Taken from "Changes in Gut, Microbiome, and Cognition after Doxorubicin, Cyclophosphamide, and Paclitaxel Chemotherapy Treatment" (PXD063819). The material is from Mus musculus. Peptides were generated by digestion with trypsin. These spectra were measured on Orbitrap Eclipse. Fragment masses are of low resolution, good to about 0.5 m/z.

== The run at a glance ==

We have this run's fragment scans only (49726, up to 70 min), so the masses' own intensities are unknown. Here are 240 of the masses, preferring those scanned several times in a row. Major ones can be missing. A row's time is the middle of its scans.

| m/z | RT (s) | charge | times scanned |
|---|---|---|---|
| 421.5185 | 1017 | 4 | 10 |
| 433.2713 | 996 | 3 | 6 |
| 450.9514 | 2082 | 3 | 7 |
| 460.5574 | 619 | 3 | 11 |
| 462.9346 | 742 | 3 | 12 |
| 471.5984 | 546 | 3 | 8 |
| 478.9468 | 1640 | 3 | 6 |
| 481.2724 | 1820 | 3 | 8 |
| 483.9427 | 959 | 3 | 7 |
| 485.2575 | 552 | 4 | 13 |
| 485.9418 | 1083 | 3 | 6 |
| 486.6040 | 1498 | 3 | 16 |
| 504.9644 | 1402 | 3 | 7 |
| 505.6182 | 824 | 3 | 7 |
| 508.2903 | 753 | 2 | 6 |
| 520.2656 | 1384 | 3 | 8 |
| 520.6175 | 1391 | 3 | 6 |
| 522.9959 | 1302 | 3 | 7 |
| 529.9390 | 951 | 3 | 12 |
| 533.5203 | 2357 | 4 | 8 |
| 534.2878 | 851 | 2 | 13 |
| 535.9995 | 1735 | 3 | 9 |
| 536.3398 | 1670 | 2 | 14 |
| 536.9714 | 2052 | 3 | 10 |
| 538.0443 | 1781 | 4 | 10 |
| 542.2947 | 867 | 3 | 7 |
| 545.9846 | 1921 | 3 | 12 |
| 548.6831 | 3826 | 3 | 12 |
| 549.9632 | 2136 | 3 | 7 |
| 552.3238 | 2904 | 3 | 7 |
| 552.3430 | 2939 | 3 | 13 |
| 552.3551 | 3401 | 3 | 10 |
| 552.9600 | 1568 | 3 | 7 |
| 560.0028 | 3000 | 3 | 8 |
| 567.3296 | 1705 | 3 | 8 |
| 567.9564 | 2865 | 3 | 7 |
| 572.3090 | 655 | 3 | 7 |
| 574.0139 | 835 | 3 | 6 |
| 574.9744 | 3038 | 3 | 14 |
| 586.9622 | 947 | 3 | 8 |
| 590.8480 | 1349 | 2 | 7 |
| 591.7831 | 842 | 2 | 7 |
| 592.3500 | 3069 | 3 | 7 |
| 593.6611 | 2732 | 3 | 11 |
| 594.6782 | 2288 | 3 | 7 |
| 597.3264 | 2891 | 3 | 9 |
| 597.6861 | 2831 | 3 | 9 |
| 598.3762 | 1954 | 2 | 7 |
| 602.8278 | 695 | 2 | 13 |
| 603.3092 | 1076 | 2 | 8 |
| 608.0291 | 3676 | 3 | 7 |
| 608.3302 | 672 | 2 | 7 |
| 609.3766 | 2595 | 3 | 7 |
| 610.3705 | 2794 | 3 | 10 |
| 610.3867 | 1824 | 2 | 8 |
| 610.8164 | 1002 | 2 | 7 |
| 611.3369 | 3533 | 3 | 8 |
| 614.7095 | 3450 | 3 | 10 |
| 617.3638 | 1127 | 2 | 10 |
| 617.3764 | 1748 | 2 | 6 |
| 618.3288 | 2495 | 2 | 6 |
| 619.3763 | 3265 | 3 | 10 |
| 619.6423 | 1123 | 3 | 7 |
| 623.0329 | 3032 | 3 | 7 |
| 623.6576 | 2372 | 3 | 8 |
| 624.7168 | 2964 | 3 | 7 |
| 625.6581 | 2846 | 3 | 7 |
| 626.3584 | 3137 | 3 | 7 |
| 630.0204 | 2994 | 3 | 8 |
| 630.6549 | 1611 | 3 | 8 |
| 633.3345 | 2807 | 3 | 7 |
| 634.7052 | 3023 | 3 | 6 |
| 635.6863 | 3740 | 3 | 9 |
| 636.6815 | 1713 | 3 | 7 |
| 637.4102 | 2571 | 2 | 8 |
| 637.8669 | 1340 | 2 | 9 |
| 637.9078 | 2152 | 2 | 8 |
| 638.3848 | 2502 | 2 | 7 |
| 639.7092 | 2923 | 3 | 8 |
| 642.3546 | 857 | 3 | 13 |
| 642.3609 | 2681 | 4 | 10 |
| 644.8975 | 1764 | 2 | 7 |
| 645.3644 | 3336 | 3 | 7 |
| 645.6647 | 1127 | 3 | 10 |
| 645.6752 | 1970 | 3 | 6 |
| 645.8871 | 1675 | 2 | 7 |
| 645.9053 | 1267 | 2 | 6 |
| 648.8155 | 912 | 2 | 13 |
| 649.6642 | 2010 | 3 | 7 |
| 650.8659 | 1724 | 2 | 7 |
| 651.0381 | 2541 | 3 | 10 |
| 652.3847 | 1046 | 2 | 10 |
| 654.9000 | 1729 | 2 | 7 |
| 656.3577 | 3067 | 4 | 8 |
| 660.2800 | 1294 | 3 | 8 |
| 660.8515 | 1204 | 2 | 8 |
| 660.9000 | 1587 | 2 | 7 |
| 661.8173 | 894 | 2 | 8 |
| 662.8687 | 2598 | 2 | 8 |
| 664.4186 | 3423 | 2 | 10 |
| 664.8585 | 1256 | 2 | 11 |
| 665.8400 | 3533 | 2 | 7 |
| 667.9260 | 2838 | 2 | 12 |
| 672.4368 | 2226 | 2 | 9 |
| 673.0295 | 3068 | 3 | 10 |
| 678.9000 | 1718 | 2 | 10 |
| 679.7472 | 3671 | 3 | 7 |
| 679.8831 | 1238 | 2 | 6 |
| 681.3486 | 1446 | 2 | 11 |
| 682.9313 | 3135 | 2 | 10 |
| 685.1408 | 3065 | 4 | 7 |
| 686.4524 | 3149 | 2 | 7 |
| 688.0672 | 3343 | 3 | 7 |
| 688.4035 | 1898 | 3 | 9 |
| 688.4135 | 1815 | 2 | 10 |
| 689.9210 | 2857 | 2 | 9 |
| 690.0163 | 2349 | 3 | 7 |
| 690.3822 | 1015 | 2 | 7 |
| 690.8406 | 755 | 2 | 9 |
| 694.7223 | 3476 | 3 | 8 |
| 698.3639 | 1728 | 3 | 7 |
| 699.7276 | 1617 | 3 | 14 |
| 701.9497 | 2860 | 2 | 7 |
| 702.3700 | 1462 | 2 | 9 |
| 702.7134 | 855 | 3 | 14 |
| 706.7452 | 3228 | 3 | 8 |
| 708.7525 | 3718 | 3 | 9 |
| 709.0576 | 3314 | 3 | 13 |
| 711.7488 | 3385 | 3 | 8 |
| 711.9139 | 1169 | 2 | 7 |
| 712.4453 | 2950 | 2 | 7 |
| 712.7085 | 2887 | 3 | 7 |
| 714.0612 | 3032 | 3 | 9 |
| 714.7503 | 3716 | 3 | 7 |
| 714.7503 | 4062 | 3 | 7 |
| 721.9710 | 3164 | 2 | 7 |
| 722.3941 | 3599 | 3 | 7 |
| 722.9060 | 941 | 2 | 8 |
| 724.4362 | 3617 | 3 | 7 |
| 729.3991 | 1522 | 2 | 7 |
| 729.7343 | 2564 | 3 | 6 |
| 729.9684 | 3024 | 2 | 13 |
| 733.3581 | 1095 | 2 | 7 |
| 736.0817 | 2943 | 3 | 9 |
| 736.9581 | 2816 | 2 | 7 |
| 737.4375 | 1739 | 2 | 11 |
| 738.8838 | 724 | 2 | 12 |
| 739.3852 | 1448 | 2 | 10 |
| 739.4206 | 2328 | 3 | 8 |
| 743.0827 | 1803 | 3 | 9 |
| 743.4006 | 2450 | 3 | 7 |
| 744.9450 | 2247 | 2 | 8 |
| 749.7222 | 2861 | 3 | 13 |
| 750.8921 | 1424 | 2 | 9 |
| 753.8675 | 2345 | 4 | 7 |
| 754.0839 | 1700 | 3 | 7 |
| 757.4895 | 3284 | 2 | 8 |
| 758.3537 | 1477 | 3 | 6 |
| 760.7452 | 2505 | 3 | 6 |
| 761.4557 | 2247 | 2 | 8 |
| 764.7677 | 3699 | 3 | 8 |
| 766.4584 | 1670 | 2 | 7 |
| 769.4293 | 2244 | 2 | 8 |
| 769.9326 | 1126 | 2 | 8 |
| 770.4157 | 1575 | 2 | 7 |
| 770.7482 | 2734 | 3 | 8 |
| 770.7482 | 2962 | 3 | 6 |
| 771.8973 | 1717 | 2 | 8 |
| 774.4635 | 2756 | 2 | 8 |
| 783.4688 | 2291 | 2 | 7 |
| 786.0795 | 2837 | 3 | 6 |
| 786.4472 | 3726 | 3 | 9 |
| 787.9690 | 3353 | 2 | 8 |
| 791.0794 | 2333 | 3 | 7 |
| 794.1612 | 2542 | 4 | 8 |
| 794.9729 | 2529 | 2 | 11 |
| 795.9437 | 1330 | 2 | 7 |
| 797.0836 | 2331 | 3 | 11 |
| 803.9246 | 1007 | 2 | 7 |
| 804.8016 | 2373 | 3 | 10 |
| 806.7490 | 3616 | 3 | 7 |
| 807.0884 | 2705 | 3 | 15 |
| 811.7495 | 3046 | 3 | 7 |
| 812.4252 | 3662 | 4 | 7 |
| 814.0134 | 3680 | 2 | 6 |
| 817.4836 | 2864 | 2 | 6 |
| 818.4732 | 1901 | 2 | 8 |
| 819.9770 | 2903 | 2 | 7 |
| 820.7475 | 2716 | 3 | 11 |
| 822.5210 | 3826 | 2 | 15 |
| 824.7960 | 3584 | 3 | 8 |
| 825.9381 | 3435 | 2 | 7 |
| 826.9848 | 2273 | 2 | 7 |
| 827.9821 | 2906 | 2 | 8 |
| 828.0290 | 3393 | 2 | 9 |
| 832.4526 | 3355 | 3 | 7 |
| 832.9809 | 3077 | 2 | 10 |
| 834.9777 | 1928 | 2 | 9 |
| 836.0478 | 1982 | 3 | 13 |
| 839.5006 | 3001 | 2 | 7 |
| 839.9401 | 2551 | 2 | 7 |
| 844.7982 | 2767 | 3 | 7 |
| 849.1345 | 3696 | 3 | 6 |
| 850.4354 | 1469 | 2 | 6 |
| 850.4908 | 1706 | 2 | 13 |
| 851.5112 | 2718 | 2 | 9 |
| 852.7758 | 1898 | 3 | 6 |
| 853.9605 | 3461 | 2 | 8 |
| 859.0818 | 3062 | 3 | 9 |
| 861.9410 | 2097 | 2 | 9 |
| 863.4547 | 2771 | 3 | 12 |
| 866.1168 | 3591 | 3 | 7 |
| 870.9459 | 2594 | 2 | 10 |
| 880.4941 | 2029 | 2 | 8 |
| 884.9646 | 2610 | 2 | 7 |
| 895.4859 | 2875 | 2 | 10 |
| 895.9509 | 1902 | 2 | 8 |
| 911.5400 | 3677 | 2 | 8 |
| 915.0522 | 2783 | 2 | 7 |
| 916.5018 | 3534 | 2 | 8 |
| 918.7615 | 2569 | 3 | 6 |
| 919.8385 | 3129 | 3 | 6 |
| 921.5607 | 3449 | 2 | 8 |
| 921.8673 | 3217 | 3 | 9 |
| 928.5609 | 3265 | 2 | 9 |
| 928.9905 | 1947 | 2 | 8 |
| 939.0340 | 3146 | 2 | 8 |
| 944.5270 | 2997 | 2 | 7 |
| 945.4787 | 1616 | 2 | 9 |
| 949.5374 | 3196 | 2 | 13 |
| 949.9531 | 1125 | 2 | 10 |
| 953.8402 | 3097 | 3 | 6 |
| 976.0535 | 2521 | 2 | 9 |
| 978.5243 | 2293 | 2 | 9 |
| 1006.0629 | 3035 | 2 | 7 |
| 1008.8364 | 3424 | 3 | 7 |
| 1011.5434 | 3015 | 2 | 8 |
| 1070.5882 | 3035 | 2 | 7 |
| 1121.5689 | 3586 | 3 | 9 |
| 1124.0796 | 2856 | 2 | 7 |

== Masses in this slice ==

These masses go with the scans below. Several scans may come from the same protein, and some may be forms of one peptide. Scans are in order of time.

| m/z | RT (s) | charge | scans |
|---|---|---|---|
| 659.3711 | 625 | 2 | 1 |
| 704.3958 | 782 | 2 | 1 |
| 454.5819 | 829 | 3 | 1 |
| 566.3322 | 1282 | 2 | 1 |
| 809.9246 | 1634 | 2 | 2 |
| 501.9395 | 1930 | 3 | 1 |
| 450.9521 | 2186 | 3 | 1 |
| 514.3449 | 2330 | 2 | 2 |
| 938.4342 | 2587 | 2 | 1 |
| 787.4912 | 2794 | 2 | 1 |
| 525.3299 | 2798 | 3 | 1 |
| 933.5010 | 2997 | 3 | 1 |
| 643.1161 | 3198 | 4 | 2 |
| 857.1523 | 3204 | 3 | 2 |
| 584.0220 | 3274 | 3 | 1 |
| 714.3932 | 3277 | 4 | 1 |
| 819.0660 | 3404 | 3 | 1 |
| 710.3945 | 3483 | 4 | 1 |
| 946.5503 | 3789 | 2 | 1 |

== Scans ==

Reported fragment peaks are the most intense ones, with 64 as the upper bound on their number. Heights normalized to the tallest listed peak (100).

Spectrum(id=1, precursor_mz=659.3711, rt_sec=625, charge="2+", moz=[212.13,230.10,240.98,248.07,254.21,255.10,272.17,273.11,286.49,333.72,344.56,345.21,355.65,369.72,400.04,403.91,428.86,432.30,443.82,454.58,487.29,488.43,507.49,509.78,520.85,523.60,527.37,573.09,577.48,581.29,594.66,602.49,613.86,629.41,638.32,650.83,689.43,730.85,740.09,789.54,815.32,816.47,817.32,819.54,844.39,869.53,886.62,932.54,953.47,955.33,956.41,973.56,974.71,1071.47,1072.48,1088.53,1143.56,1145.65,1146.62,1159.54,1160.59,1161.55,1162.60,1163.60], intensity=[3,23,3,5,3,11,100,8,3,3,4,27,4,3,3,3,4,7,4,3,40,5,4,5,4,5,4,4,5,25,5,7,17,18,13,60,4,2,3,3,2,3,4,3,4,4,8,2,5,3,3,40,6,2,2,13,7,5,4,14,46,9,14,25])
Explained peaks: 254.21 y2-H2O, 255.10 y2-NH3, 272.17 y2, 345.21 b1, 432.30 b2, 443.82 y5^2, 487.29 y6^2, 629.41 y3, 650.83 parent-H2O^2, 689.43 b4, 789.54 y4, 869.53 y5-NH3, 886.62 y5, 973.56 y6, 974.71 y6 13C, 1143.56 b6
Suggested sequence: (+229.16)-DSPC(+57.02)K(+229.16)PR
Match probability: 0.99
Source protein: Dipeptidyl peptidase 1 (Ctsc, P97821)

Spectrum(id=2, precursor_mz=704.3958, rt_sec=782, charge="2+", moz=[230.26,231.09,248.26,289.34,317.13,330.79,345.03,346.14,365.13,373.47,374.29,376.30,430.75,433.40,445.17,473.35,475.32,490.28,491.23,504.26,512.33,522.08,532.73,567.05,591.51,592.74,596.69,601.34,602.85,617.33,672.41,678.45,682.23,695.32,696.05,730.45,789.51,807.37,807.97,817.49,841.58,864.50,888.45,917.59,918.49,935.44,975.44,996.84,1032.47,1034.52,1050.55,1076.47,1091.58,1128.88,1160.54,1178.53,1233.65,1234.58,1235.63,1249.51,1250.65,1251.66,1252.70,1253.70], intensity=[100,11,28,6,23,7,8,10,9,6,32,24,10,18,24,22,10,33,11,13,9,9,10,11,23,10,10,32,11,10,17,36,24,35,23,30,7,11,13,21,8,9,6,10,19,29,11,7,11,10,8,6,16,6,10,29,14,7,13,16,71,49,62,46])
Explained peaks: 289.34 a1, 317.13 b1, 330.79 y5-H2O^2, 374.29 b2, 376.30 y1, 433.40 y2, 473.35 b3, 490.28 y3, 491.23 y3 13C, 591.51 y4, 601.34 b4, 678.45 y5, 695.32 parent-H2O^2, 730.45 b5, 807.37 y6, 817.49 b6, 917.59 y7-H2O, 918.49 b7, 935.44 y7, 975.44 b8, 1032.47 b9, 1034.52 y8, 1091.58 y9
Suggested sequence: (+229.16)-SGVQESTGGK(+229.16)
Match probability: 0.99
Source protein: Chloride anion exchanger (Slc26a3, Q9WVC8)

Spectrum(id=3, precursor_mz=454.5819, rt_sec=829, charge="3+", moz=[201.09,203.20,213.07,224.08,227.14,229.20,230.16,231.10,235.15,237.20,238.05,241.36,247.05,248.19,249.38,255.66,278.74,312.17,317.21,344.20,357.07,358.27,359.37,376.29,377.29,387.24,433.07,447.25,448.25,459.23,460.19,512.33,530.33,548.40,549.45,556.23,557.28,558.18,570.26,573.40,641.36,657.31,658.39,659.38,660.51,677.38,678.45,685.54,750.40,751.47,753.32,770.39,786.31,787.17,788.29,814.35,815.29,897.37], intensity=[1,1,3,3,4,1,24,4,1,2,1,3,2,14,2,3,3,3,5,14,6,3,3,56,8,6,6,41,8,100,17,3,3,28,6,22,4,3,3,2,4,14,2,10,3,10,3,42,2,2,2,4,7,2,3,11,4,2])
Explained peaks: 230.16 b2^2, 344.20 b1, 376.29 y1, 377.29 y1 13C, 447.25 y2, 448.25 y2 13C, 459.23 b2, 460.19 b2 13C, 530.33 y3-H2O, 548.40 y3, 549.45 y3 13C, 556.23 b3, 557.28 b3 13C, 657.31 a4, 659.38 y4-H2O, 660.51 y4-H2O 13C, 677.38 y4, 678.45 y4 13C, 814.35 b5, 815.29 b5 13C, 897.37 b6-H2O
Suggested sequence: (+229.16)-NDPEETAK(+229.16)
Match probability: 0.99
Source protein: Major vault protein (Mvp, Q9EQK5)

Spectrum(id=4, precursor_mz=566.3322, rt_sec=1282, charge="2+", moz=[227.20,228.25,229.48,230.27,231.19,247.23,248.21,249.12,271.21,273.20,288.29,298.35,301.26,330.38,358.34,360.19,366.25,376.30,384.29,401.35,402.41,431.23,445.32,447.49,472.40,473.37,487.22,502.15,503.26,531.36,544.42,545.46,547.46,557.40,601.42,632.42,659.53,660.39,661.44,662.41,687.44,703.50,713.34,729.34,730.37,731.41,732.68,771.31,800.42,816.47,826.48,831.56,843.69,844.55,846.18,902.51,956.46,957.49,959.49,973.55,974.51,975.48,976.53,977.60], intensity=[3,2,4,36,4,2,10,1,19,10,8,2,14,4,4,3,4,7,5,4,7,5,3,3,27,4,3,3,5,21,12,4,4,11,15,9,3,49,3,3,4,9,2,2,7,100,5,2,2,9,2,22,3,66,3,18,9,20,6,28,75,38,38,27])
Explained peaks: 271.21 y2-NH3, 273.20 a1, 288.29 y2, 301.26 b1, 401.35 y3, 402.41 b2, 472.40 y4, 473.37 y4 13C, 503.26 a3, 531.36 b3, 557.40 parent-H2O^2, 601.42 y5, 632.42 a4, 660.39 b4, 661.44 b4 13C, 730.37 y6, 731.41 b5, 816.47 a6, 826.48 b6-H2O, 831.56 y7, 844.55 b6, 957.49 b7
Suggested sequence: (+229.16)-ATEEAIIR
Match probability: 0.99
Source protein: Major vault protein (Mvp, Q9EQK5)

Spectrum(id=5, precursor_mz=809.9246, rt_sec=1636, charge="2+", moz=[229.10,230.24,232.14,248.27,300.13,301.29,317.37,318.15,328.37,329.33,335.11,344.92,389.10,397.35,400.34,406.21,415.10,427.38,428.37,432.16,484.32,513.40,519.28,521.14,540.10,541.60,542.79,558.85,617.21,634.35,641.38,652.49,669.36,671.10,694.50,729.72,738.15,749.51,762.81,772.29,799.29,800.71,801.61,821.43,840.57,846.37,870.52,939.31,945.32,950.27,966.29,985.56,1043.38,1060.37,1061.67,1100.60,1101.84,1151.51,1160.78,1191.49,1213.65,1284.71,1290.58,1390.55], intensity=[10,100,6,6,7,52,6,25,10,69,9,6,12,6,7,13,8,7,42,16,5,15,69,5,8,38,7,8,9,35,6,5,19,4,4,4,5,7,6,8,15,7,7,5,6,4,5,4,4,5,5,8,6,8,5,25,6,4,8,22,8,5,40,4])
Explained peaks: 301.29 a1, 318.15 y2-NH3, 329.33 b1, 335.11 y2, 389.10 y3-NH3, 400.34 a2, 406.21 y3, 428.37 b2, 432.16 y7^2, 513.40 a3, 519.28 y4, 541.60 b3, 542.79 b3 13C, 617.21 y5-NH3, 634.35 y5, 641.38 a4, 652.49 b4-NH3, 669.36 b4, 846.37 y7-NH3, 870.52 b6, 985.56 b7, 1060.37 y9-H2O, 1100.60 b8, 1191.49 y10, 1213.65 b9, 1284.71 b10, 1290.58 y11
Suggested sequence: (+229.16)-VVIQSNDDIAC(+57.02)R
Match probability: 0.99
Source protein: Ubiquitin carboxyl-terminal hydrolase 9X (Usp9x, P70398)

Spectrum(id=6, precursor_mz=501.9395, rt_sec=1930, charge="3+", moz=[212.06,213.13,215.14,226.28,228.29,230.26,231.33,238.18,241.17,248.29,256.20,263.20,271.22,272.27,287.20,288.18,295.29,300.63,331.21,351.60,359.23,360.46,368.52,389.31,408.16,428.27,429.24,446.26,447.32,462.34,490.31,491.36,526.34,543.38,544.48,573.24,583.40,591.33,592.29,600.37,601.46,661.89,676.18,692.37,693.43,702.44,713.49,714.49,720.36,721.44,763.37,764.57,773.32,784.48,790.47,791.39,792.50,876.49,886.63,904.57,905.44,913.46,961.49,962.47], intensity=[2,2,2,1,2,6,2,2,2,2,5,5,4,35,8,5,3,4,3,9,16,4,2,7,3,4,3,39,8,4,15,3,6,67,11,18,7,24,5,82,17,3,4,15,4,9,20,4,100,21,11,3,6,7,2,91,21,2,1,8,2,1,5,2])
Explained peaks: 271.22 y2-NH3, 272.27 y5^2, 300.63 y6^2, 331.21 a1, 359.23 b1, 389.31 y3, 428.27 y4-H2O, 446.26 y4, 447.32 y4 13C, 462.34 a2, 490.31 b2, 491.36 b2 13C, 526.34 y5-NH3, 543.38 y5, 544.48 y5 13C, 573.24 y11^2 or b3-H2O, 591.33 b3, 592.29 b3 13C, 600.37 y6, 601.46 y6 13C, 692.37 a4, 702.44 b4-H2O, 713.49 y7, 714.49 y7 13C, 720.36 b4, 721.44 b4 13C, 763.37 a5, 784.48 y8, 791.39 b5, 792.50 b5 13C, 904.57 b6, 905.44 b6 13C, 913.46 y9, 961.49 b7, 962.47 b7 13C
Suggested sequence: (+229.16)-EMTEALGPGTIR
Match probability: 0.99
Source protein: Major vault protein (Mvp, Q9EQK5)

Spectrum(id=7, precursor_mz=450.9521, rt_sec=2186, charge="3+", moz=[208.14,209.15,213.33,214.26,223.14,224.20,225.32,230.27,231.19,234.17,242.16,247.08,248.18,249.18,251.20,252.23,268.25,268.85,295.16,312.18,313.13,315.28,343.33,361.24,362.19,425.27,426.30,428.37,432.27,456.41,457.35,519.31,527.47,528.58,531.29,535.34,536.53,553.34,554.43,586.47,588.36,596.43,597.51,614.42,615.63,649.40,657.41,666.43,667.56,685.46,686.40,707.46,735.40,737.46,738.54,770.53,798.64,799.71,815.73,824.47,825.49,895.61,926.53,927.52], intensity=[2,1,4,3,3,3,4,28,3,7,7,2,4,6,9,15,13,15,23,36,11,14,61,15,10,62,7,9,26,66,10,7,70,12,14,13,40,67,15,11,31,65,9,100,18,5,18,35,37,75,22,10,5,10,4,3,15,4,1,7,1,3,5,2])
Explained peaks: 213.33 y3^2, 295.16 y2-NH3, 312.18 y2, 315.28 a1, 343.33 b5^2 or b1, 425.27 y3, 426.30 y3 13C, 428.37 a2, 456.41 b2, 457.35 b2 13C, 527.47 b3, 528.58 b3 13C, 535.34 y4-H2O, 553.34 y4, 554.43 y4 13C, 586.47 a4, 596.43 b4-H2O, 597.51 b4-H2O 13C, 614.42 b4, 649.40 y5-NH3, 666.43 y5, 685.46 b5, 686.40 b5 13C, 737.46 y6, 738.54 y6 13C, 798.64 b6, 799.71 b6 13C, 824.47 y7, 825.49 y7 13C, 895.61 y8, 926.53 b7, 927.52 b7 13C
Suggested sequence: (+229.16)-LLASALQIHR
Match probability: 0.99
Source protein: Ectonucleoside triphosphate diphosphohydrolase 2 (Entpd2, O55026)

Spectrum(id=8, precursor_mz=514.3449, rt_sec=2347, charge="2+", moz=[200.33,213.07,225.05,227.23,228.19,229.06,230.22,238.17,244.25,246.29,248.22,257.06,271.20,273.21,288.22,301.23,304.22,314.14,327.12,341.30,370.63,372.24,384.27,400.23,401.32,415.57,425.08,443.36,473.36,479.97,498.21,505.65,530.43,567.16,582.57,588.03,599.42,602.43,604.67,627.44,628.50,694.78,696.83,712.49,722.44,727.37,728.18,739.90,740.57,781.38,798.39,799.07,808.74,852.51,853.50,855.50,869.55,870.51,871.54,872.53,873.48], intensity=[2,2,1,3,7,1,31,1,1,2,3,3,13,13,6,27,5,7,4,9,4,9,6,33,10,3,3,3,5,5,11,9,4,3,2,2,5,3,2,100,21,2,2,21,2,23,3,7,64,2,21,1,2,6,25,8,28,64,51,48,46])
Explained peaks: 271.20 y2-NH3, 273.21 a1, 288.22 y2, 301.23 b1, 372.24 a2, 384.27 y3-NH3, 400.23 b2, 498.21 y4-NH3, 505.65 parent-H2O^2, 599.42 a4, 627.44 b4, 712.49 a5, 727.37 y6, 728.18 y6 13C, 740.57 b5, 853.50 b6
Suggested sequence: (+229.16)-AVLNLLR
Match probability: 0.85
Other possibilities: (+229.16)-AVINLLR 0.15
Mass alone cannot separate the I and L versions.
Source protein: Ubiquitin carboxyl-terminal hydrolase 9X (Usp9x, P70398) (or a close relative)

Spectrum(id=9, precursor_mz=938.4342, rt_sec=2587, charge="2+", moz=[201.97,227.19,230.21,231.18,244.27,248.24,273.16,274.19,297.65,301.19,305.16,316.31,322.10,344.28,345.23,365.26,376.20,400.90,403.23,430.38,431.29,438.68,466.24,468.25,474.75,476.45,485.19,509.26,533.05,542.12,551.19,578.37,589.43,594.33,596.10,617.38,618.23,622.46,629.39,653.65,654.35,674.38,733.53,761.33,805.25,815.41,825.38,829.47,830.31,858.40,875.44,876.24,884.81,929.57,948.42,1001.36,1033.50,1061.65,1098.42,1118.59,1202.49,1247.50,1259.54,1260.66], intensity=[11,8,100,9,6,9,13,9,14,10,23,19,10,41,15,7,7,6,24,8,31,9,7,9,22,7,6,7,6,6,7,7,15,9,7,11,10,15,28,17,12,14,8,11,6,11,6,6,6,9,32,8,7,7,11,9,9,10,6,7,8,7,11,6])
Explained peaks: 305.16 y2-NH3, 316.31 a1, 322.10 y2, 344.28 b1, 403.23 a2, 431.29 b2, 468.25 y3-NH3, 485.19 y3, 589.43 a3, 617.38 b3, 629.39 y5, 674.38 b4, 761.33 b5, 815.41 y7, 858.40 b6-NH3, 875.44 b6, 929.57 parent-H2O^2, 1001.36 y8, 1033.50 a7, 1061.65 b7, 1098.42 y9-NH3, 1118.59 b8, 1202.49 y10, 1247.50 b9, 1259.54 y11, 1260.66 y11 13C
Suggested sequence: (+229.16)-NSWGSNWGESGYFR
Match probability: 0.99
Source protein: Dipeptidyl peptidase 1 (Ctsc, P97821)

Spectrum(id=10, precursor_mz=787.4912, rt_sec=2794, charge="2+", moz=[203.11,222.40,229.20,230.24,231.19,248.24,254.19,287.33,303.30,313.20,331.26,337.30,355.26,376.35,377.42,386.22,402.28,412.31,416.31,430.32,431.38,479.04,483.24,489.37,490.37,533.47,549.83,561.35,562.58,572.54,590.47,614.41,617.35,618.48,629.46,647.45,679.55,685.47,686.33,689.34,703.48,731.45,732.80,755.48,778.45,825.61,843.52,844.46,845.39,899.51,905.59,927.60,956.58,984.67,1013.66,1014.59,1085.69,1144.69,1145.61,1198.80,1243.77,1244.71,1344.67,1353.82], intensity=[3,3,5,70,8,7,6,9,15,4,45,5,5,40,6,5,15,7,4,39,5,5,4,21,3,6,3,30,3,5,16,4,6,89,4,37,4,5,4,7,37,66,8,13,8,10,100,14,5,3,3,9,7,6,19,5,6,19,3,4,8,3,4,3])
Explained peaks: 303.30 a1, 331.26 b1, 376.35 y1, 377.42 y1 13C, 402.28 a2, 412.31 b2-H2O, 430.32 b2, 431.38 b2 13C, 479.04 y7^2, 489.37 y2, 490.37 y2 13C, 533.47 a3, 561.35 b3, 590.47 y3, 618.48 b4, 629.46 y4-H2O, 647.45 y4, 703.48 a5, 731.45 b5, 778.45 parent-H2O^2, 825.61 y6-H2O, 843.52 y6, 844.46 y6 13C, 927.60 b7, 984.67 b8, 1013.66 y8, 1014.59 y8 13C, 1085.69 b9, 1144.69 y9, 1145.61 y9 13C, 1198.80 b10, 1243.77 y10, 1244.71 y10 13C
Suggested sequence: (+229.16)-TVMGLPVGTLK(+229.16)
Match probability: 0.99
Source protein: Ectonucleoside triphosphate diphosphohydrolase 2 (Entpd2, O55026)

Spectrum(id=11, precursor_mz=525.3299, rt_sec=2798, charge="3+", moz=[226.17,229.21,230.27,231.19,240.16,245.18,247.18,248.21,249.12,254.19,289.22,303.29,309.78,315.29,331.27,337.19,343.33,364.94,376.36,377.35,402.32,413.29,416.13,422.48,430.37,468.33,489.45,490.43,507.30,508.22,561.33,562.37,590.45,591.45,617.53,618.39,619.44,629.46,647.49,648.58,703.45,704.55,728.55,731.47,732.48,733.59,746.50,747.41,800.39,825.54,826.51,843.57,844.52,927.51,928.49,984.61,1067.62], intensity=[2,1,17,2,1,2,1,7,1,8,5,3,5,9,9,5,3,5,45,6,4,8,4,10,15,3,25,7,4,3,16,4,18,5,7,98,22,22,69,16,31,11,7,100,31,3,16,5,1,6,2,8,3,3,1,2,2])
The same neutral mass as scan 10, in a different charge state and at about the same time. Shared peaks include that scan's b5, b7, b8, y1, y2, y3, y4 and y6.
Explained peaks: 245.18 y2^2, 303.29 a1, 331.27 b1, 376.36 y1, 377.35 y1 13C, 402.32 a2, 422.48 y6^2, 430.37 b2, 489.45 y2, 490.43 y2 13C, 507.30 y8^2, 561.33 b3, 562.37 b3 13C, 590.45 y3, 591.45 y3 13C, 618.39 b4, 619.44 b4 13C, 629.46 y4-H2O, 647.49 y4, 648.58 y4 13C, 728.55 y5-H2O, 731.47 b5, 732.48 b5 13C, 746.50 y5, 747.41 y5 13C, 825.54 y6-H2O, 843.57 y6, 844.52 y6 13C, 927.51 b7, 928.49 b7 13C, 984.61 b8
Suggested sequence: (+229.16)-TVMGLPVGTLK(+229.16)
Match probability: 0.99
Source protein: Ectonucleoside triphosphate diphosphohydrolase 2 (Entpd2, O55026)

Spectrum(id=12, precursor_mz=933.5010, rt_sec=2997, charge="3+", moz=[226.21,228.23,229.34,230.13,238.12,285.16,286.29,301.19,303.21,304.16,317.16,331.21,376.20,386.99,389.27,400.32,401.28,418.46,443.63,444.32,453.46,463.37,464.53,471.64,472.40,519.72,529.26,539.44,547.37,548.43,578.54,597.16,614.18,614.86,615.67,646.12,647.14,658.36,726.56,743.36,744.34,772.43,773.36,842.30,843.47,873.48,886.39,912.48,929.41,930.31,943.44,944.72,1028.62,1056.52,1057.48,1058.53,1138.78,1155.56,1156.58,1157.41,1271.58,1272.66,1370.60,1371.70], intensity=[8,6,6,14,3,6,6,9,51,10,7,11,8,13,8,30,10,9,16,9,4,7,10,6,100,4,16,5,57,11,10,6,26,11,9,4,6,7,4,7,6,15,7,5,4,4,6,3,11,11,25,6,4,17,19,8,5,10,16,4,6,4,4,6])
Explained peaks: 285.16 y2-H2O, 301.19 b1, 303.21 y2, 400.32 b2, 401.28 b2 13C, 472.40 b7^2, 529.26 b3-H2O or y9^2, 547.37 b3, 548.43 b3 13C, 578.54 b9^2 or y10^2, 614.18 y5, 743.36 y6, 772.43 b5, 773.36 b5 13C, 842.30 y7, 886.39 b6, 912.48 y8-NH3, 929.41 y8, 943.44 b7, 1056.52 b8, 1057.48 y9, 1058.53 y9 13C, 1155.56 b9, 1156.58 y10, 1157.41 y10 13C, 1271.58 y11, 1272.66 y11 13C, 1370.60 y12
Suggested sequence: (+229.16)-AVFPQNGLVVSSVDVQSVEPVDQR
Match probability: 0.99
Source protein: Major vault protein (Mvp, Q9EQK5)

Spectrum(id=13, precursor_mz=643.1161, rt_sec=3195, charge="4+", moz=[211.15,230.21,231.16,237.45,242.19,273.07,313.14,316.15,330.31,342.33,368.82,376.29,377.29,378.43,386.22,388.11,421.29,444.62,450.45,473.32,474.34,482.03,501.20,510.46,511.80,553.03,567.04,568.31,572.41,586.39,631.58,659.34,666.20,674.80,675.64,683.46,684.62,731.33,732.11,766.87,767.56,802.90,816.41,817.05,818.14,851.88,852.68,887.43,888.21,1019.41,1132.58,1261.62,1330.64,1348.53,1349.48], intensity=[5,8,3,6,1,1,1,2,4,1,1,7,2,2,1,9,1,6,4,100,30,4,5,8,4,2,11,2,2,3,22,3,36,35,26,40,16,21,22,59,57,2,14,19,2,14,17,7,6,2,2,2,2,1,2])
Explained peaks: 237.45 y2^2, 330.31 b4^2, 376.29 y1, 377.29 y1 13C, 473.32 y2, 474.34 y2 13C, 567.04 b8^2, 586.39 y3, 631.58 b9^2, 659.34 b4, 674.80 b10^2, 683.46 y4, 684.62 y4 13C, 731.33 b11^2, 766.87 b12^2, 816.41 b13^2, 851.88 b14^2, 887.43 b15^2
Suggested sequence: (+229.16)-RGTDEC(+57.02)AIESIAVAAIPIPK(+229.16)
Match probability: 0.99
Source protein: Dipeptidyl peptidase 1 (Ctsc, P97821)

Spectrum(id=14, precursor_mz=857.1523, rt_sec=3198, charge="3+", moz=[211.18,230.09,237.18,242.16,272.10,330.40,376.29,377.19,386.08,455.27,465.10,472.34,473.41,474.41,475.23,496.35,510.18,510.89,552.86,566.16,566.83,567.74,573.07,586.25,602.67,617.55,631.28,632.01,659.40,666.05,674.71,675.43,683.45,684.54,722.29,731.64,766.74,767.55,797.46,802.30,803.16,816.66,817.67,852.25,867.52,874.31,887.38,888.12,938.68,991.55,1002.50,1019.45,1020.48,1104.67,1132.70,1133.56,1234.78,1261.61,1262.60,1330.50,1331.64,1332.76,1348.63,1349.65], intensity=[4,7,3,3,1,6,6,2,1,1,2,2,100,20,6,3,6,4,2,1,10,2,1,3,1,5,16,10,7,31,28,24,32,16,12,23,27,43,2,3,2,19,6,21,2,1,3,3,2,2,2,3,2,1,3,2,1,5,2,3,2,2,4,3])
Same neutral mass as scan 13, at another charge and at about the same time. Shared peaks include that scan's b12^2, b13^2, b14^2, b15^2, y1, y2, y2^2 and y4.
Explained peaks: 237.18 y2^2, 330.40 b4^2, 376.29 y1, 377.19 y1 13C, 473.41 y2, 474.41 y2 13C, 510.18 b7^2, 566.83 b8^2, 631.28 b9^2, 659.40 b4, 666.05 b10-H2O^2, 674.71 b10^2, 683.45 y4, 684.54 y4 13C, 722.29 b11-H2O^2, 731.64 b11^2, 766.74 b12^2, 816.66 b13^2, 852.25 b14^2, 887.38 b15^2, 938.68 y7, 991.55 a7, 1019.45 b7, 1020.48 b7 13C, 1132.70 b8, 1133.56 b8 13C, 1261.61 b9, 1262.60 b9 13C, 1348.63 b10, 1349.65 b10 13C
Suggested sequence: (+229.16)-RGTDEC(+57.02)AIESIAVAAIPIPK(+229.16)
Match probability: 0.99
Source protein: Dipeptidyl peptidase 1 (Ctsc, P97821)

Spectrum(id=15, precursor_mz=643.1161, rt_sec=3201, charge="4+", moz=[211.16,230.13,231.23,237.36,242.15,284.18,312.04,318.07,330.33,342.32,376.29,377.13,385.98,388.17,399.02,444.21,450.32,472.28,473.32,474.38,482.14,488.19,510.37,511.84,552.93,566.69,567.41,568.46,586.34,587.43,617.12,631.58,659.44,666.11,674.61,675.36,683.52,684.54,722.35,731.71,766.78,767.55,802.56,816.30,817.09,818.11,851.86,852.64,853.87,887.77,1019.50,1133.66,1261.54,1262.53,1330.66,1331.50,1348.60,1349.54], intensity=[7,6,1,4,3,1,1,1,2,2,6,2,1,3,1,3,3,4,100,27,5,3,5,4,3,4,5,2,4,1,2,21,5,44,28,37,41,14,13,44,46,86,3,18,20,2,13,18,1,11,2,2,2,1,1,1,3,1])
Same precursor as scan 13 and at about the same time. The peaks in common include scan 13's b13^2, b14^2, b15^2, y1, y2, y2^2, y3 and y4.
Explained peaks: 237.36 y2^2, 376.29 y1, 377.13 y1 13C, 473.32 y2, 474.38 y2 13C, 586.34 y3, 587.43 y3 13C, 631.58 b9^2, 659.44 b4, 666.11 b10-H2O^2, 674.61 b10^2, 683.52 y4, 684.54 y4 13C, 722.35 b11-H2O^2, 731.71 b11^2, 766.78 b12^2, 802.56 y14-H2O^2, 816.30 b13^2, 851.86 b14^2, 887.77 b15^2, 1019.50 b7, 1348.60 b10, 1349.54 b10 13C
Suggested sequence: (+229.16)-RGTDEC(+57.02)AIESIAVAAIPIPK(+229.16)
Match probability: 0.99
Source protein: Dipeptidyl peptidase 1 (Ctsc, P97821)

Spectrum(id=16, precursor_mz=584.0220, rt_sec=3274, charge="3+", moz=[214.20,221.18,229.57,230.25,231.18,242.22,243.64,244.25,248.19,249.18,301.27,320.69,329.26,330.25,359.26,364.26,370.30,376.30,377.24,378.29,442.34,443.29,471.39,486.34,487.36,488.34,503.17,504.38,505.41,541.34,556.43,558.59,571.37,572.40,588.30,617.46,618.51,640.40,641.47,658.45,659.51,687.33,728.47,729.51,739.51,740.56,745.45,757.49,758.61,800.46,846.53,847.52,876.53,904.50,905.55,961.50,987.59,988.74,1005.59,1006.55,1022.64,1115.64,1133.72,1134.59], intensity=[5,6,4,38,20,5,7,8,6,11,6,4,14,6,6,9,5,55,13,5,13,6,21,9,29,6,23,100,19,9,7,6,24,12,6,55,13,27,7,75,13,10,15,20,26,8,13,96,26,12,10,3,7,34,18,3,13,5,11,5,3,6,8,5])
Explained peaks: 301.27 a1, 329.26 b1, 359.26 y1-NH3, 370.30 b5-H2O^2, 376.30 y1, 377.24 y1 13C, 442.34 b2, 486.34 y2-H2O, 487.36 y2-NH3, 503.17 b7^2, 504.38 y2, 505.41 y2 13C, 571.37 b3, 572.40 b3 13C, 617.46 y3, 618.51 y3 13C, 640.40 b4-H2O, 641.47 b4-H2O 13C, 658.45 b4, 659.51 b4 13C, 728.47 y4-NH3, 739.51 b5-H2O, 740.56 b5-H2O 13C, 745.45 y4, 757.49 b5, 758.61 b5 13C, 846.53 y5, 847.52 y5 13C, 904.50 b6, 905.55 b6 13C, 987.59 b7-H2O, 988.74 b7-H2O 13C, 1005.59 b7, 1006.55 b7 13C, 1115.64 b8-H2O, 1133.72 b8, 1134.59 b8 13C
Suggested sequence: (+229.16)-VLESVFTQIQK(+229.16)
Match probability: 0.99
Source protein: Chloride anion exchanger (Slc26a3, Q9WVC8)

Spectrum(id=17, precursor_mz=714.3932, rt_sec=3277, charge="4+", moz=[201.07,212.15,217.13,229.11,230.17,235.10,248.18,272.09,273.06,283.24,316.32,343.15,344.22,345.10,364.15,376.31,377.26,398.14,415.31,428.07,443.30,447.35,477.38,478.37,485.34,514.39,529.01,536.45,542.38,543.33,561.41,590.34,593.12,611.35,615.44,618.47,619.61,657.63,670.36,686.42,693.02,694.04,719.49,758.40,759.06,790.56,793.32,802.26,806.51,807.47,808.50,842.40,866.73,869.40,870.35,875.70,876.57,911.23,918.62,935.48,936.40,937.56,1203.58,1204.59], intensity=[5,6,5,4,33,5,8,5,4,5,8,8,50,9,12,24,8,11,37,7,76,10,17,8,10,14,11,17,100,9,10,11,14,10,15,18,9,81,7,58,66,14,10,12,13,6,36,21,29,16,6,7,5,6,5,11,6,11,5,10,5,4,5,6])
Explained peaks: 376.31 y1, 377.26 y1 13C, 415.31 b3^2, 447.35 y2, 536.45 b5^2, 561.41 y3, 593.12 b6^2, 618.47 y4, 619.61 y4 13C, 657.63 b7^2, 670.36 y11^2, 693.02 b8^2, 719.49 y5, 758.40 b9^2, 802.26 b10^2, 806.51 y6, 807.47 y6 13C, 866.73 b11-H2O^2, 875.70 b11^2, 911.23 b12^2, 918.62 y7-NH3, 935.48 y7, 936.40 y7 13C, 1204.59 b18^2
Suggested sequence: (+229.16)-K(+229.16)ELLELEAMSM(+15.99)AVESTGNAK(+229.16)
Match probability: 0.98
Source protein: Major vault protein (Mvp, Q9EQK5)

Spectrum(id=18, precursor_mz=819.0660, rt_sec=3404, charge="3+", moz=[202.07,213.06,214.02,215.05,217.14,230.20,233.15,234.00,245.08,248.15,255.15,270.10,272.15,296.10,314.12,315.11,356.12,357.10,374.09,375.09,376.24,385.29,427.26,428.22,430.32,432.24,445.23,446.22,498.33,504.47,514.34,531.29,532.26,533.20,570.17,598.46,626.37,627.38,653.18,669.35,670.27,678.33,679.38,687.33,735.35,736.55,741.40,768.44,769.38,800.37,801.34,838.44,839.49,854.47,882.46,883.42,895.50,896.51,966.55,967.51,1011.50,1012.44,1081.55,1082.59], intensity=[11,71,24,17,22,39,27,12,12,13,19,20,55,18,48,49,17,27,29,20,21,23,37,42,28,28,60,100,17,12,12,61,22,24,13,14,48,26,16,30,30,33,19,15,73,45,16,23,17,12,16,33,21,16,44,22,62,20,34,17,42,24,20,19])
Explained peaks: 255.15 y2-NH3, 272.15 y2, 385.29 y3, 432.24 b2, 498.33 y4, 531.29 b3, 532.26 b3 13C, 626.37 y6, 627.38 y6 13C, 678.33 b4, 679.38 b4 13C, 735.35 b5, 741.40 y7, 800.37 b13-H2O^2, 838.44 y8, 839.49 y8 13C, 854.47 a6, 882.46 b6, 883.42 b6 13C, 895.50 y9, 896.51 y9 13C, 966.55 y10, 967.51 y10 13C, 1011.50 b7, 1081.55 y11
Suggested sequence: (+229.16)-MAVFGFEM(+15.99)SEDAGPDGALLPR
Match probability: 0.99
Source protein: Major vault protein (Mvp, Q9EQK5)

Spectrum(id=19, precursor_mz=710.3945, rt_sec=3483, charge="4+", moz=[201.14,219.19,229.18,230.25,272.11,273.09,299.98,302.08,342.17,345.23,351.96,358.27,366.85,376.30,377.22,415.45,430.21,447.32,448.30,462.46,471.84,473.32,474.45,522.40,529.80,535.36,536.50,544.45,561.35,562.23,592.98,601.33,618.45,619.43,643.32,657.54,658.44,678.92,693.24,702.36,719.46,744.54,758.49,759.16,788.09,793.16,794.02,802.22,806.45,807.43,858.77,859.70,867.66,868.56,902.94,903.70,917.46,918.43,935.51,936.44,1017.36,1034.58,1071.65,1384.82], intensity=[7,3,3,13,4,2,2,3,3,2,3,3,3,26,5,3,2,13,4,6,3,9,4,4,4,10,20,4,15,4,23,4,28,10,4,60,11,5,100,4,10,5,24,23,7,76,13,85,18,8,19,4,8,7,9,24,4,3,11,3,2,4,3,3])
Against scan 17, this peptide measures about 15.99 Da lighter. Recurring here: that scan's b10^2, y1, y2, y3, y4, y5, y6 and y7. Moved by the same mass, divided by the ion's charge: scan 17's b11^2 to 867.66, b12^2 to 902.94.
Explained peaks: 358.27 y1-H2O, 376.30 y1, 377.22 y1 13C, 415.45 b3^2, 447.32 y2, 448.30 y2 13C, 471.84 b4^2, 536.50 b5^2, 561.35 y3, 562.23 y3 13C, 592.98 b6^2, 601.33 y4-NH3, 618.45 y4, 619.43 y4 13C, 657.54 b7^2, 693.24 b8^2, 702.36 y5-NH3, 719.46 y5, 758.49 b9^2, 793.16 b10-H2O^2, 802.22 b10^2, 806.45 y6, 807.43 y6 13C, 858.77 b11-H2O^2, 867.66 b11^2, 902.94 b12^2, 917.46 y7-H2O, 935.51 y7, 936.44 y7 13C, 1034.58 y8, 1071.65 b5, 1384.82 b8
Suggested sequence: (+229.16)-K(+229.16)ELLELEAMSMAVESTGNAK(+229.16)
Match probability: 0.99
Source protein: Major vault protein (Mvp, Q9EQK5)

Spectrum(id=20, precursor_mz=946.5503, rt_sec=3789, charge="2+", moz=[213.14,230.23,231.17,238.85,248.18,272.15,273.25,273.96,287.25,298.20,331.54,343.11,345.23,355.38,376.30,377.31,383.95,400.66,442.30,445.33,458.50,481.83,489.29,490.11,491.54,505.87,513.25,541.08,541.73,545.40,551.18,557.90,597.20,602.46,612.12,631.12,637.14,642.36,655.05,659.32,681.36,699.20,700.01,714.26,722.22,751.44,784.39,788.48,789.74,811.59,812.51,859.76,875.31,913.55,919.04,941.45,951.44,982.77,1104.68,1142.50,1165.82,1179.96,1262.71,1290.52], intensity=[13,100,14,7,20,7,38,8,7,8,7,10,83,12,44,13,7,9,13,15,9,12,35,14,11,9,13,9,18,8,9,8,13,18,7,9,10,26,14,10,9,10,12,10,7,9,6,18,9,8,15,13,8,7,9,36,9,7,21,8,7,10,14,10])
Explained peaks: 345.23 b1, 376.30 y1, 377.31 y1 13C, 442.30 b2, 489.29 y2, 490.11 y2 13C, 513.25 a3, 541.08 y6^2, 602.46 y3, 642.36 b4, 681.36 b5-H2O, 788.48 y4, 812.51 b6, 913.55 a7, 941.45 b7, 1104.68 b8, 1262.71 a9
Suggested sequence: (+229.16)-DPVTGIEYWIIK(+229.16)
Match probability: 0.99
Source protein: Dipeptidyl peptidase 1 (Ctsc, P97821)

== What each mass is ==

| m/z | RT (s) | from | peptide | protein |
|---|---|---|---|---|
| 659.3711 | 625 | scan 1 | (+229.16)-DSPC(+57.02)K(+229.16)PR | Ctsc |
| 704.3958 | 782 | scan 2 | (+229.16)-SGVQESTGGK(+229.16) | Slc26a3 |
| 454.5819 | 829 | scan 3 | (+229.16)-NDPEETAK(+229.16) | Mvp |
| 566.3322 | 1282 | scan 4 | (+229.16)-ATEEAIIR | Mvp |
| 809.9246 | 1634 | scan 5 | (+229.16)-VVIQSNDDIAC(+57.02)R | Usp9x |
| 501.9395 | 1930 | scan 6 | (+229.16)-EMTEALGPGTIR | Mvp |
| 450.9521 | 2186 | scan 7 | (+229.16)-LLASALQIHR | Entpd2 |
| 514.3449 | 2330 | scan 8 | (+229.16)-AVLNLLR | Usp9x (or a close relative) |
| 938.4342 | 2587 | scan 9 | (+229.16)-NSWGSNWGESGYFR | Ctsc |
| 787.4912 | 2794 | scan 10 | (+229.16)-TVMGLPVGTLK(+229.16) | Entpd2 |
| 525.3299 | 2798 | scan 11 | (+229.16)-TVMGLPVGTLK(+229.16) | Entpd2 |
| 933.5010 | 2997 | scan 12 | (+229.16)-AVFPQNGLVVSSVDVQSVEPVDQR | Mvp |
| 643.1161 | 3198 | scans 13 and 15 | (+229.16)-RGTDEC(+57.02)AIESIAVAAIPIPK(+229.16) | Ctsc |
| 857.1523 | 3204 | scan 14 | (+229.16)-RGTDEC(+57.02)AIESIAVAAIPIPK(+229.16) | Ctsc |
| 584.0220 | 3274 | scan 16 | (+229.16)-VLESVFTQIQK(+229.16) | Slc26a3 |
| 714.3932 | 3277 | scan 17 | (+229.16)-K(+229.16)ELLELEAMSM(+15.99)AVESTGNAK(+229.16) | Mvp |
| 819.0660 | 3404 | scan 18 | (+229.16)-MAVFGFEM(+15.99)SEDAGPDGALLPR | Mvp |
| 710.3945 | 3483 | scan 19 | (+229.16)-K(+229.16)ELLELEAMSMAVESTGNAK(+229.16) | Mvp |
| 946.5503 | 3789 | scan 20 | (+229.16)-DPVTGIEYWIIK(+229.16) | Ctsc |

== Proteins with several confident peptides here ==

- Scans 1, 9, 13, 14, 15 and 20: 4 peptides of Dipeptidyl peptidase 1 (Ctsc, P97821). These scans cover residues 327-333, 414-439 and 442-461 of its 462 residues.
- Scans 2 and 16: 2 peptides of Chloride anion exchanger (Slc26a3, Q9WVC8). These scans cover residues 239-249 and 393-402 of its 757 residues.
- Scans 3, 4, 6, 12, 17, 18 and 19: 6 peptides of Major vault protein (Mvp, Q9EQK5). These scans cover residues 2-9, 553-560, 601-621, 626-649, 704-723 and 797-808 of its 861 residues.
- Scans 5 and 8: 2 peptides of Ubiquitin carboxyl-terminal hydrolase 9X (Usp9x, P70398). These scans cover residues 777-788 and 2159-2165 of its 2559 residues. 1 of the peptides could also come from a close relative.
- Scans 7, 10 and 11: 2 peptides of Ectonucleoside triphosphate diphosphohydrolase 2 (Entpd2, O55026). These scans cover residues 252-261 and 357-367 of its 495 residues.